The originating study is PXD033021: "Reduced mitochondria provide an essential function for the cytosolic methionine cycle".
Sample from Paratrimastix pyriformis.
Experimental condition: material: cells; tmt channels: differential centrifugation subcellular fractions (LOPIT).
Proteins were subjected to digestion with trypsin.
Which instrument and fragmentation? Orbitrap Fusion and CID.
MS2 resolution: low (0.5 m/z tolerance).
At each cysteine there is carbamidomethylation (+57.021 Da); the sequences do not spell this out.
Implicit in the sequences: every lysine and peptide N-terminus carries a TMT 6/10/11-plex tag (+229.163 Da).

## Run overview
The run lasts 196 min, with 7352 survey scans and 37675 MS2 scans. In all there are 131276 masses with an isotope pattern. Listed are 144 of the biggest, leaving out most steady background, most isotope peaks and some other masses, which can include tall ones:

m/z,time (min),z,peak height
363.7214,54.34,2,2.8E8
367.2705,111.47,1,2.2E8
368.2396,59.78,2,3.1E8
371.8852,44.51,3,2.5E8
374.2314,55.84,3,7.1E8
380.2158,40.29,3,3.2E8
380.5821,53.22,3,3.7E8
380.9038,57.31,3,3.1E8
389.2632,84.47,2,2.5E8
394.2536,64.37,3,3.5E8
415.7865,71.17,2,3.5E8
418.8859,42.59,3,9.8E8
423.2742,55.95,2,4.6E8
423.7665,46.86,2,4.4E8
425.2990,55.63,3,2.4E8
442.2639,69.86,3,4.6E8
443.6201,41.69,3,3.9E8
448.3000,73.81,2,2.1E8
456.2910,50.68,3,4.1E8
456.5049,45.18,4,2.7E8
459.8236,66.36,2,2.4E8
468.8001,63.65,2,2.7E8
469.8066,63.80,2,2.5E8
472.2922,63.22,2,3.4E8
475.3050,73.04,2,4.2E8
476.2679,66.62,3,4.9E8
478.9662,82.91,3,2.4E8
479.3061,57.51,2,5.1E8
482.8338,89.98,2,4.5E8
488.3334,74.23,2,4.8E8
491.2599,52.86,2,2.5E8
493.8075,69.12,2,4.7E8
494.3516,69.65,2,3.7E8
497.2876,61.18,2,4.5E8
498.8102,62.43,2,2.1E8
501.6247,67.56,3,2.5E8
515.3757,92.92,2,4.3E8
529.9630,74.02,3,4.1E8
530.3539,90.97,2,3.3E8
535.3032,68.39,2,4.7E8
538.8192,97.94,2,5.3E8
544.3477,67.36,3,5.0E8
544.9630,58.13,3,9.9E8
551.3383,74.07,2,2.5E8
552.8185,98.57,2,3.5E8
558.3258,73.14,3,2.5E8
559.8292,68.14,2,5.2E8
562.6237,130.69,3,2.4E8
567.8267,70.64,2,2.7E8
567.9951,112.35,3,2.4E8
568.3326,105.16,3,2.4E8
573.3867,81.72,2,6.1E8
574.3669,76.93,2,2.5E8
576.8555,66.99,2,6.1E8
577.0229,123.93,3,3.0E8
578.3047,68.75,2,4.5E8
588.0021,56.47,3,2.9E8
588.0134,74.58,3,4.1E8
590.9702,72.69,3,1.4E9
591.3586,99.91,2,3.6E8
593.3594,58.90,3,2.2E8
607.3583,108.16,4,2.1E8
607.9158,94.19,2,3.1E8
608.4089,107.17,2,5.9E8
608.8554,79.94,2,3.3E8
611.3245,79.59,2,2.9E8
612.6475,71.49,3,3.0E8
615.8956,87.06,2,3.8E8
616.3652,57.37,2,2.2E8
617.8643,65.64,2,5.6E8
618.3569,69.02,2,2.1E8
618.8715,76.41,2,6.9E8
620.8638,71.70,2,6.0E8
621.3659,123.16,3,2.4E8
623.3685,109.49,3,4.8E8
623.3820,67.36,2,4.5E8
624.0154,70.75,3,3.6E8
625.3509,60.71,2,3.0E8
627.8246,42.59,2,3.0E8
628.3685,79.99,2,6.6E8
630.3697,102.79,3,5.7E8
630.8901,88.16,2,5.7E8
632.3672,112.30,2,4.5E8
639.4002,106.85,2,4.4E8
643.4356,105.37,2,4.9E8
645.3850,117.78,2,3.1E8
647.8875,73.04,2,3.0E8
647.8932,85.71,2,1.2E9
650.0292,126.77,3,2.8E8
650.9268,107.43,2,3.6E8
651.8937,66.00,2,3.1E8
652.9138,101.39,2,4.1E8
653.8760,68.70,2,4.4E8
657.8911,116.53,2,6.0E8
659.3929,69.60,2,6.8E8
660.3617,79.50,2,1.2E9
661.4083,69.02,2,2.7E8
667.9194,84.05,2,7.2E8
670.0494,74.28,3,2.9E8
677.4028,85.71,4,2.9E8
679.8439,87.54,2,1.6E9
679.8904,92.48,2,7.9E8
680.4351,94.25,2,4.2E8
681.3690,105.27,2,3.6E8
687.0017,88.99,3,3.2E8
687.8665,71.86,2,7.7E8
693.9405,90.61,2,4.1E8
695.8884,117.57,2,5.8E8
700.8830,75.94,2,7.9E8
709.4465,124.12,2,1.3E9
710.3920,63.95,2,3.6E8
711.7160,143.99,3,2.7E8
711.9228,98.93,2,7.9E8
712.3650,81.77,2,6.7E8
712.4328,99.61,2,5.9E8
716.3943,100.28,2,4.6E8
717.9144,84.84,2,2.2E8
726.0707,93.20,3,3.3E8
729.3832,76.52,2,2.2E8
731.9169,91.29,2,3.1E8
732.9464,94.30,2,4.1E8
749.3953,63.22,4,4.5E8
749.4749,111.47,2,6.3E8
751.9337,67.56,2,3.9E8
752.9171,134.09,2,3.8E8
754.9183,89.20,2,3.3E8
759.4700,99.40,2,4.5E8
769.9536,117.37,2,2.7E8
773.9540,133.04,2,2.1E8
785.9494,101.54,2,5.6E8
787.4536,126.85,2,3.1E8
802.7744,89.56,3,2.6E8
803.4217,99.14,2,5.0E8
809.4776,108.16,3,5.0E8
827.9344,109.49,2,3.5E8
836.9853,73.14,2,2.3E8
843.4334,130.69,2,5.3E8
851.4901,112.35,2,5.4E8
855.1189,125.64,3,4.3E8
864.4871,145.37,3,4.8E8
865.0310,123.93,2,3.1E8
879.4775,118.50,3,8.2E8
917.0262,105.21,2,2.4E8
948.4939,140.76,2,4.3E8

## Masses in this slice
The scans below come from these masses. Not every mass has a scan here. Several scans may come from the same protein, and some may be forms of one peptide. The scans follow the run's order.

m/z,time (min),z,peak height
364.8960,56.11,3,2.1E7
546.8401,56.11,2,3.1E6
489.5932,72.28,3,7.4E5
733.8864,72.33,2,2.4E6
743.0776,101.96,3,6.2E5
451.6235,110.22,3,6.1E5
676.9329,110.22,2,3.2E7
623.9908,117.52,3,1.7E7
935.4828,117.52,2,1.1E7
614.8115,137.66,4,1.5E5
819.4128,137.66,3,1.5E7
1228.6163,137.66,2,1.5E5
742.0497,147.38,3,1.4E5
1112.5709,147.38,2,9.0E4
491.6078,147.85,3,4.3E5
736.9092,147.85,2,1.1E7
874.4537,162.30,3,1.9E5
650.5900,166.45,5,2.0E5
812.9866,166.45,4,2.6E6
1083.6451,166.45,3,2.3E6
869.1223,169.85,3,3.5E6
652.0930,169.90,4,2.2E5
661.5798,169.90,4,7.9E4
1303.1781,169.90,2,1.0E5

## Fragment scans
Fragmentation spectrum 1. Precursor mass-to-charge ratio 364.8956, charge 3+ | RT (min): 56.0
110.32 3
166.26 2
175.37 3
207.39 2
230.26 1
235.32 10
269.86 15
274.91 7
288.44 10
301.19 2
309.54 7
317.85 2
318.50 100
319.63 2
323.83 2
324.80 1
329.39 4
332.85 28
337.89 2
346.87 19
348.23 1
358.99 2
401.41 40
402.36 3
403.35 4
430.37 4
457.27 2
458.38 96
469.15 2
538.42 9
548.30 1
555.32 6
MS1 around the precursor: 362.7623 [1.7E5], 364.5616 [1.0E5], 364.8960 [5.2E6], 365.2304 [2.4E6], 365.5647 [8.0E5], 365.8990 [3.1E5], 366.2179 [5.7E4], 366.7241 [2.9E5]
Peptide call: VEPHLIR (prob. 0.99)
Protein: Narbonolide/10-deoxymethynolide synthase PikA1 (PAPYR_8948, A0ABQ8U9J5)
Fragment ions: 110.32 imm. H | 175.37 y1 | 269.86 y4²⁺ | 288.44 y2 | 318.50 y5²⁺ | 329.39 b1 | 346.87 b4²⁺ | 401.41 y3 | 402.36 y3 M+1 | 403.35 b5²⁺ | 430.37 a2 | 458.38 b2 | 538.42 y4 | 555.32 b3

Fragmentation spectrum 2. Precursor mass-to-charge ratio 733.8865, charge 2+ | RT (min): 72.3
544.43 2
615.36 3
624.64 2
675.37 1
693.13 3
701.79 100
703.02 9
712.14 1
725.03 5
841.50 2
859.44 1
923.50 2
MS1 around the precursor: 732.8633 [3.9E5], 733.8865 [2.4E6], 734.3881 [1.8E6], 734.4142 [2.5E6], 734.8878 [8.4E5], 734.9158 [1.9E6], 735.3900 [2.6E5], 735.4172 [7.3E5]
Peptide call: NTVAIIGM[Oxidation]SCR (prob. 0.90)
Protein: Narbonolide/10-deoxymethynolide synthase PikA1 (PAPYR_8948, A0ABQ8U9J5)
Fragment ions: 544.43 b3 | 615.36 b4 | 725.03 precursor-H2O²⁺ | 841.50 b6

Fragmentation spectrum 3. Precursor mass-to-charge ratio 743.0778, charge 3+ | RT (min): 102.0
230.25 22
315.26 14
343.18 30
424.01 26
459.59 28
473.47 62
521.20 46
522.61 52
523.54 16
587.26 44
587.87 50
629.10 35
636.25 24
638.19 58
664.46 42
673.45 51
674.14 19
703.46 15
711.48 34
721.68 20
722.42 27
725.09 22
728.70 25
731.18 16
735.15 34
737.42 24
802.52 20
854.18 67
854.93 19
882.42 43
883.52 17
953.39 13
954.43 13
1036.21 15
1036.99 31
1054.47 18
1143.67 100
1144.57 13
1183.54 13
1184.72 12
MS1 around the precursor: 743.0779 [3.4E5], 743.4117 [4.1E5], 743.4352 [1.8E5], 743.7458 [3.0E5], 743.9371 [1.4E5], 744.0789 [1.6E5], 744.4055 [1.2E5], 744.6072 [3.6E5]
Peptide call: KTGTVVETAFVDMTNR (prob. 0.99)
Protein: Narbonolide/10-deoxymethynolide synthase PikA1 (PAPYR_8948, A0ABQ8U9J5)
Fragment ions: 424.01 b4²⁺ | 473.47 b5²⁺ | 521.20 y4 | 587.26 b1 or b7²⁺ | 629.10 b8-H2O²⁺ | 636.25 y5 | 638.19 b8²⁺ | 664.46 b9-H2O²⁺ | 673.45 b9²⁺ | 735.15 y6 | 737.42 precursor-H2O³⁺ | 854.18 b12²⁺ | 882.42 y7 | 883.52 y7 M+1 | 953.39 y8 | 1054.47 y9 | 1183.54 y10 | 1184.72 y10 M+1

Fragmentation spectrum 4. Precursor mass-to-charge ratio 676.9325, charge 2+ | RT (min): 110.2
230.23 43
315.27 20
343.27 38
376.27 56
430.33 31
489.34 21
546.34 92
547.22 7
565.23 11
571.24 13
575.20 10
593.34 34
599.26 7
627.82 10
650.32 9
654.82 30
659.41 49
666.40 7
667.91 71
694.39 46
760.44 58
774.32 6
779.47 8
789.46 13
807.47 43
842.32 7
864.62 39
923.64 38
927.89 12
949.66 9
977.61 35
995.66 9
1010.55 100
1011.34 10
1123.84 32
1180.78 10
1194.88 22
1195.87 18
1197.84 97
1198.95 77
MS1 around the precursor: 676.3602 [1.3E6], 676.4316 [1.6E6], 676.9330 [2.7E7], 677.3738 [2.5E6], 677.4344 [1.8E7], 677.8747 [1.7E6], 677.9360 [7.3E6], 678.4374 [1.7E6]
Peptide call: LSYTLGLK (prob. 0.99)
Protein: Narbonolide/10-deoxymethynolide synthase PikA1 (PAPYR_8948, A0ABQ8U9J5)
Fragment ions: 315.27 a1 | 343.27 b1 | 376.27 y1 | 430.33 b2 | 489.34 y2 | 546.34 y3 | 547.22 y3 M+1 | 565.23 a3 | 575.20 b3-H2O | 593.34 b3 | 659.41 y4 | 666.40 a4 | 667.91 precursor-H2O²⁺ | 694.39 b4 | 760.44 y5 | 779.47 a5 | 789.46 b5-H2O | 807.47 b5 | 864.62 b6 | 923.64 y6 | 949.66 a7 | 977.61 b7 | 1010.55 y7

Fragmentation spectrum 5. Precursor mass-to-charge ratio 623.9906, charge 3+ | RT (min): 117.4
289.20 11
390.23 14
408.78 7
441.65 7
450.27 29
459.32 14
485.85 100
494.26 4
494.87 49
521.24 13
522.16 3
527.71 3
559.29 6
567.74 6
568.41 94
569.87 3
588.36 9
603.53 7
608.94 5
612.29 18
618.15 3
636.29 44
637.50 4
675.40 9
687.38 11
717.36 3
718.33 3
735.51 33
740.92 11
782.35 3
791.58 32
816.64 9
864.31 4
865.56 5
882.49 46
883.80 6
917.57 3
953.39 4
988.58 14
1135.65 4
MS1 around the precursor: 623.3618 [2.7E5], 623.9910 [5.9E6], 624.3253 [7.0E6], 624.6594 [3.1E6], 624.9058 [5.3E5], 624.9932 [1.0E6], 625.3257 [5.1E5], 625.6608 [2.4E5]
Against scan 3, the neutral mass is about 357.26 Da lighter. The peaks in common include scan 3's y4, y5, y6, y7 and y8. Shifted by that mass, divided by the ion's charge: scan 3's b8²⁺ to 459.32 (b7²⁺ here), b9²⁺ to 494.87 (b8²⁺ here), b12²⁺ to 675.40 (b11²⁺ here).
Peptide call: TGTVVETAFVDMTNR (prob. 0.99)
Protein: Narbonolide/10-deoxymethynolide synthase PikA1 (PAPYR_8948, A0ABQ8U9J5)
Fragment ions: 289.20 y2 | 390.23 y3 | 408.78 b6²⁺ | 441.65 y7²⁺ | 450.27 b7-H2O²⁺ | 459.32 b7²⁺ | 485.85 b8-H2O²⁺ | 494.87 b8²⁺ | 521.24 y4 | 522.16 y4 M+1 | 527.71 y9²⁺ | 559.29 b9-H2O²⁺ | 568.41 b9²⁺ | 588.36 b4 | 608.94 b10-H2O²⁺ | 636.29 y5 | 675.40 b11²⁺ | 687.38 b5 | 717.36 y6-H2O | 718.33 y6-NH3 | 735.51 y6 | 740.92 b12²⁺ | 782.35 b13-H2O²⁺ | 791.58 b13²⁺ | 816.64 b6 | 882.49 y7 | 917.57 b7 | 953.39 y8 | 988.58 b8 | 1135.65 b9

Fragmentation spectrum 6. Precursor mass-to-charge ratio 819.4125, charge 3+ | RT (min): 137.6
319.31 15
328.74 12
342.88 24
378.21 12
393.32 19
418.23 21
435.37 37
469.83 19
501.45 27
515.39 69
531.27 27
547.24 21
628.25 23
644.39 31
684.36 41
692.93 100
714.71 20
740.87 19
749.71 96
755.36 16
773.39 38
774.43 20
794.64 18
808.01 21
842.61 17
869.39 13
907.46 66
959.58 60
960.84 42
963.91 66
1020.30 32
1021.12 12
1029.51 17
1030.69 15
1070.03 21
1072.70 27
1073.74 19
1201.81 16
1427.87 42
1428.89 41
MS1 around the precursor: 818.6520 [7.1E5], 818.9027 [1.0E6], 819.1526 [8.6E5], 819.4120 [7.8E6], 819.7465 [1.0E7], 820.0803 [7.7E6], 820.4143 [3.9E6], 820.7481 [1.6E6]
Peptide call: YPGHANCPEELWELLVSGR (prob. 0.99)
Protein: Narbonolide/10-deoxymethynolide synthase PikA1 (PAPYR_8948, A0ABQ8U9J5)
Fragment ions: 319.31 y3 | 342.88 b4²⁺ | 378.21 b5²⁺ | 393.32 b1 | 418.23 y4 | 435.37 b6²⁺ | 515.39 b7²⁺ | 531.27 y5 | 547.24 b3 | 628.25 b9²⁺ | 644.39 y6 | 684.36 b4 | 692.93 b10²⁺ | 714.71 y12²⁺ | 749.71 b11²⁺ | 755.36 b5 | 773.39 y7 | 774.43 y7 M+1 | 794.64 y13²⁺ | 842.61 b12²⁺ or y14-H2O²⁺ | 869.39 b6 | 959.58 y8 | 963.91 b14²⁺ | 1020.30 b15²⁺ | 1029.51 b7 | 1070.03 b16²⁺ | 1072.70 y9 | 1073.74 y9 M+1 | 1427.87 y12 | 1428.89 y12 M+1

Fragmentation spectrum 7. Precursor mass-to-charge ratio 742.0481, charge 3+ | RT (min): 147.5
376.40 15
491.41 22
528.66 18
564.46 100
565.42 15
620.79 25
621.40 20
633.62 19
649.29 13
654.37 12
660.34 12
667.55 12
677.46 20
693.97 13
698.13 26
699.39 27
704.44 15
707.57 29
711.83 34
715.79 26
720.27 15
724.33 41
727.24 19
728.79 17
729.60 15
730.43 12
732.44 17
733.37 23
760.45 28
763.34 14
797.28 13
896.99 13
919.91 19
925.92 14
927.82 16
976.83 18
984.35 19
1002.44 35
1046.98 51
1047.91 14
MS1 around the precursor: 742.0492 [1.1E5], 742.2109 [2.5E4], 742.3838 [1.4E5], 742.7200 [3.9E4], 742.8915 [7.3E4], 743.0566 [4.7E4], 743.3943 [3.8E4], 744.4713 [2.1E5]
Peptide call: FIAAQPAQALGDICYTAAN (prob. 0.90)
Protein: Narbonolide/10-deoxymethynolide synthase PikA1 (PAPYR_8948, A0ABQ8U9J5)
Fragment ions: 376.40 y4 | 564.46 b9²⁺ | 620.79 b10²⁺ | 698.13 b12-H2O²⁺ | 699.39 y6 | 760.45 b5 | 763.34 b13²⁺ | 984.35 y9 | 1002.44 b17-H2O²⁺ | 1046.98 b18²⁺

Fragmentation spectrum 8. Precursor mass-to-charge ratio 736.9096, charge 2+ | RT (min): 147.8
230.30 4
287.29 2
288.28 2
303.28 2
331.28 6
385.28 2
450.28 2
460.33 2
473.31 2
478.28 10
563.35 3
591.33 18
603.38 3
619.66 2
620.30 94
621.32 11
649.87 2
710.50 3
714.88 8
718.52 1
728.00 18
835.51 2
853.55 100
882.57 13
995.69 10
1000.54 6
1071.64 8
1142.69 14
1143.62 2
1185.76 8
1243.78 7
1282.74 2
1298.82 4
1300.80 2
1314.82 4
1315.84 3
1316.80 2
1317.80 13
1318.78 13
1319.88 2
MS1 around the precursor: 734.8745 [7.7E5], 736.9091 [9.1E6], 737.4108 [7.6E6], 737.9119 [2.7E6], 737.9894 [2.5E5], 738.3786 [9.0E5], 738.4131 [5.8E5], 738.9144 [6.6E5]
Peptide call: TFLFDFANLR (prob. 0.99)
Protein: Narbonolide/10-deoxymethynolide synthase PikA1 (PAPYR_8948, A0ABQ8U9J5)
Fragment ions: 303.28 a1 | 331.28 b1 | 450.28 a2 | 460.33 b2-H2O | 473.31 y4 | 478.28 b2 | 563.35 a3 | 591.33 b3 | 603.38 y5-NH3 | 620.30 y5 | 621.32 y5 M+1 | 710.50 a4 | 728.00 precursor-H2O²⁺ | 835.51 b5-H2O | 853.55 b5 | 882.57 y7 | 995.69 y8 | 1000.54 b6 | 1071.64 b7 | 1142.69 y9 | 1143.62 y9 M+1 | 1185.76 b8 | 1298.82 b9

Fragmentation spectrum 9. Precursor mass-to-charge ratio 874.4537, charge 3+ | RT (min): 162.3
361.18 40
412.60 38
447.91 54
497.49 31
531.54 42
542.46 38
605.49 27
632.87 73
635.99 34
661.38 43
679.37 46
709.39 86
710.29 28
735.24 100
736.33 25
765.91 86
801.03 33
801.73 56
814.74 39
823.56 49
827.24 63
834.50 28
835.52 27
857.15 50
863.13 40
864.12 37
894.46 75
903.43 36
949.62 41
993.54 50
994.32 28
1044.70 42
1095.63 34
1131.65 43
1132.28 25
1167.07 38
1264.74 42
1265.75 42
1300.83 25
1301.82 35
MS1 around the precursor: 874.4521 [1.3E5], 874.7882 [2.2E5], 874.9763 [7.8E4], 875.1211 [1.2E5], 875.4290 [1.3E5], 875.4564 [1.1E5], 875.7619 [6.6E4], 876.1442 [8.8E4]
Peptide call: AAGLPALAVCFGPFADVGM[Oxidation]VAADR (prob. 0.99)
Protein: Narbonolide/10-deoxymethynolide synthase PikA1 (PAPYR_8948, A0ABQ8U9J5)
Fragment ions: 361.18 y3 | 531.54 y5 | 542.46 b4 | 632.87 y12²⁺ | 661.38 y13²⁺ | 679.37 b12²⁺ | 735.24 y7 or y14²⁺ | 801.73 b14²⁺ | 814.74 y15²⁺ | 823.56 b7 | 834.50 y8 | 894.46 b16²⁺ or b8 | 949.62 y9 | 993.54 b9 | 1095.63 b20²⁺ | 1167.07 b22²⁺ | 1264.74 y12 | 1300.83 b11

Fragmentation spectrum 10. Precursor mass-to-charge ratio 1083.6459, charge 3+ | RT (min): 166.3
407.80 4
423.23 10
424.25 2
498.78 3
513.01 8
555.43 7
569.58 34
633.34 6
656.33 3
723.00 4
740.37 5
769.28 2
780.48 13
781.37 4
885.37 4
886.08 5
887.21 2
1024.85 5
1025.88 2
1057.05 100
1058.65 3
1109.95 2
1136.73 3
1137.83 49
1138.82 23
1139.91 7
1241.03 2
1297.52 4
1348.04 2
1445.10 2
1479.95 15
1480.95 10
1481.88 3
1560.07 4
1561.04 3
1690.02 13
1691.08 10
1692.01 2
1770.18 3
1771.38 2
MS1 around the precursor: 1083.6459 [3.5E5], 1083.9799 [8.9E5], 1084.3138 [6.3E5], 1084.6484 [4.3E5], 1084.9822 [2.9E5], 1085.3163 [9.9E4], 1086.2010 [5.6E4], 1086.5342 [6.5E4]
Peptide call: KLNPLLPPLDPIPAQAITELTPWPR (prob. 0.90)
Protein: Narbonolide/10-deoxymethynolide synthase PikA1 (PAPYR_8948, A0ABQ8U9J5)
Fragment ions: 407.80 b3²⁺ | 513.01 b5²⁺ | 555.43 y4 | 569.58 b6²⁺ | 723.00 b9²⁺ | 740.37 y13²⁺ | 780.48 b10²⁺ | 1024.85 b5 | 1025.88 b5 M+1 | 1057.05 y19²⁺ | 1109.95 a6 | 1137.83 b6 | 1138.82 b6 M+1 | 1241.03 b19²⁺ | 1297.52 b20²⁺ | 1348.04 b21²⁺ | 1445.10 b9 | 1479.95 y13 | 1480.95 y13 M+1 | 1560.07 b10 | 1561.04 b10 M+1 | 1690.02 y15 | 1691.08 y15 M+1 | 1770.18 b12 | 1771.38 b12 M+1

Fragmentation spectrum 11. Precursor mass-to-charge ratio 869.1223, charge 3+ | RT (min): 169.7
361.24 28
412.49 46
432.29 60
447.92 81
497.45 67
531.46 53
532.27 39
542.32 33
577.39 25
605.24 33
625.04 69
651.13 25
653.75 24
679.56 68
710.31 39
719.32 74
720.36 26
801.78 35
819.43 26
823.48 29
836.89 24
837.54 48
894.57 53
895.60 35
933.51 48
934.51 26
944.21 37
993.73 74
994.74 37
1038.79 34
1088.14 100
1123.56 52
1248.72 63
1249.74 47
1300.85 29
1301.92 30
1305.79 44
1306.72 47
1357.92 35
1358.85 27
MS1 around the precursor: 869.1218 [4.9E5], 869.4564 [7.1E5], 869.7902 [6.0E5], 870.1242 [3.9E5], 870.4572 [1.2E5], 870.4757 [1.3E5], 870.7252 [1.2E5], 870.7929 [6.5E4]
Relative to scan 9, this peptide measures about 15.99 Da lighter. The peaks in common include that scan's b4, b7, b9, b11, b12²⁺, b14²⁺, y3 and y5. Shifted by that mass, divided by the ion's charge: scan 9's y9 to 933.51, y12 to 1248.72, y12²⁺ to 625.04, y13²⁺ to 653.75.
Peptide call: AAGLPALAVCFGPFADVGMVAADR (prob. 0.99)
Protein: Narbonolide/10-deoxymethynolide synthase PikA1 (PAPYR_8948, A0ABQ8U9J5)
Fragment ions: 361.24 y3 | 432.29 y4 | 531.46 y5 | 542.32 b4 | 577.39 b10²⁺ | 625.04 y12²⁺ | 651.13 b11²⁺ | 653.75 y13²⁺ | 679.56 b12²⁺ | 719.32 y7 | 720.36 y7 M+1 | 801.78 b14²⁺ | 823.48 b7 | 836.89 b15²⁺ | 894.57 b8 or b16²⁺ | 933.51 y9 | 934.51 y9 M+1 | 944.21 b17²⁺ | 993.73 b9 | 994.74 b9 M+1 | 1123.56 b21²⁺ | 1248.72 y12 | 1249.74 y12 M+1 | 1300.85 b11 | 1301.92 b11 M+1 | 1305.79 y13 | 1357.92 b12 | 1358.85 b12 M+1

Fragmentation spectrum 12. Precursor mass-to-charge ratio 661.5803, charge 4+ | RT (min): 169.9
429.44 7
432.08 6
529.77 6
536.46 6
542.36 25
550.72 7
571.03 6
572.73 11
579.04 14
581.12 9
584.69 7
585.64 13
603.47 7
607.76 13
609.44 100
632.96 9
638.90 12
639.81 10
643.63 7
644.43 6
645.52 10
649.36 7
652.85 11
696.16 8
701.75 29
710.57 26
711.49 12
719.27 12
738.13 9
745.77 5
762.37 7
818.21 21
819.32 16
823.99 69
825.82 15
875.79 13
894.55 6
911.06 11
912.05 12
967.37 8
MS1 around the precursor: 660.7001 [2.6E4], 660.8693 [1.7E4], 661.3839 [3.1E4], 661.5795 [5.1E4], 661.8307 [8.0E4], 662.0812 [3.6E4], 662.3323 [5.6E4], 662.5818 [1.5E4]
Compared with scan 11, this peptide measures about 37.95 Da heavier. The peaks in common include scan 11's b4, y4 and y7.
Peptide call: AAGLPALAVCFGPFADVGMVAADR and a calcium ion in place of two protons (+37.947 Da), position not fixed by the fragments (prob. 0.90)
Protein: Narbonolide/10-deoxymethynolide synthase PikA1 (PAPYR_8948, A0ABQ8U9J5)
Fragment ions: 429.44 b3 | 432.08 y4 | 542.36 b4 | 710.57 b6 | 711.49 b6 M+1 | 719.27 y7 | 745.77 y14²⁺ | 825.82 y15²⁺ | 875.79 y16²⁺ | 894.55 b8 | 911.06 y17²⁺ | 967.37 y18²⁺

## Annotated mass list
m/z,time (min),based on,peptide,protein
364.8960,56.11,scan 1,VEPHLIR,Narbonolide/10-deoxymethynolide synthase PikA1 (A0ABQ8U9J5)
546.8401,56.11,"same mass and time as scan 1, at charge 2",VEPHLIR,Narbonolide/10-deoxymethynolide synthase PikA1 (A0ABQ8U9J5)
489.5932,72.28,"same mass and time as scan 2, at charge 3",NTVAIIGM[Oxidation]SCR,Narbonolide/10-deoxymethynolide synthase PikA1 (A0ABQ8U9J5)
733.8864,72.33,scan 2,NTVAIIGM[Oxidation]SCR,Narbonolide/10-deoxymethynolide synthase PikA1 (A0ABQ8U9J5)
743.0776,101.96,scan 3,KTGTVVETAFVDMTNR,Narbonolide/10-deoxymethynolide synthase PikA1 (A0ABQ8U9J5)
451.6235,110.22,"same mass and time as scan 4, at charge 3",LSYTLGLK,Narbonolide/10-deoxymethynolide synthase PikA1 (A0ABQ8U9J5)
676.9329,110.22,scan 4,LSYTLGLK,Narbonolide/10-deoxymethynolide synthase PikA1 (A0ABQ8U9J5)
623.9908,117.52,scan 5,TGTVVETAFVDMTNR,Narbonolide/10-deoxymethynolide synthase PikA1 (A0ABQ8U9J5)
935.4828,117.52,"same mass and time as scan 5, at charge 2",TGTVVETAFVDMTNR,Narbonolide/10-deoxymethynolide synthase PikA1 (A0ABQ8U9J5)
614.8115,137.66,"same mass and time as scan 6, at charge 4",YPGHANCPEELWELLVSGR,Narbonolide/10-deoxymethynolide synthase PikA1 (A0ABQ8U9J5)
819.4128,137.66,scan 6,YPGHANCPEELWELLVSGR,Narbonolide/10-deoxymethynolide synthase PikA1 (A0ABQ8U9J5)
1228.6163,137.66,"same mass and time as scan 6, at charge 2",YPGHANCPEELWELLVSGR,Narbonolide/10-deoxymethynolide synthase PikA1 (A0ABQ8U9J5)
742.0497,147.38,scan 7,FIAAQPAQALGDICYTAAN,Narbonolide/10-deoxymethynolide synthase PikA1 (A0ABQ8U9J5)
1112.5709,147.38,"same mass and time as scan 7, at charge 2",FIAAQPAQALGDICYTAAN,Narbonolide/10-deoxymethynolide synthase PikA1 (A0ABQ8U9J5)
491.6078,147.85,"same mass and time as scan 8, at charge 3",TFLFDFANLR,Narbonolide/10-deoxymethynolide synthase PikA1 (A0ABQ8U9J5)
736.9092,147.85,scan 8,TFLFDFANLR,Narbonolide/10-deoxymethynolide synthase PikA1 (A0ABQ8U9J5)
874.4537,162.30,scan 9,AAGLPALAVCFGPFADVGM[Oxidation]VAADR,Narbonolide/10-deoxymethynolide synthase PikA1 (A0ABQ8U9J5)
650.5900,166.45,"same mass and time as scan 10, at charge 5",KLNPLLPPLDPIPAQAITELTPWPR,Narbonolide/10-deoxymethynolide synthase PikA1 (A0ABQ8U9J5)
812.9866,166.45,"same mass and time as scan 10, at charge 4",KLNPLLPPLDPIPAQAITELTPWPR,Narbonolide/10-deoxymethynolide synthase PikA1 (A0ABQ8U9J5)
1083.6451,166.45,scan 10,KLNPLLPPLDPIPAQAITELTPWPR,Narbonolide/10-deoxymethynolide synthase PikA1 (A0ABQ8U9J5)
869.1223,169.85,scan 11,AAGLPALAVCFGPFADVGMVAADR,Narbonolide/10-deoxymethynolide synthase PikA1 (A0ABQ8U9J5)
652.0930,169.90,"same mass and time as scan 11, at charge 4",AAGLPALAVCFGPFADVGMVAADR,Narbonolide/10-deoxymethynolide synthase PikA1 (A0ABQ8U9J5)
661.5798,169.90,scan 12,AAGLPALAVCFGPFADVGMVAADR + a calcium ion in place of two protons (+37.947 Da) (site open),Narbonolide/10-deoxymethynolide synthase PikA1 (A0ABQ8U9J5)
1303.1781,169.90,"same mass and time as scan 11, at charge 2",AAGLPALAVCFGPFADVGMVAADR,Narbonolide/10-deoxymethynolide synthase PikA1 (A0ABQ8U9J5)

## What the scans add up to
- Scans 1, 2, 3, 4, 5, 6, 7, 8, 9, 10, 11 and 12: 10 peptides of Narbonolide/10-deoxymethynolide synthase PikA1 (PAPYR_8948, A0ABQ8U9J5). These scans cover residues 2531-2546, 2591-2614, 2617-2623, 2756-2765, 2829-2858, 2987-2994, 3208-3232 and 3298-3316 of its 17079 residues.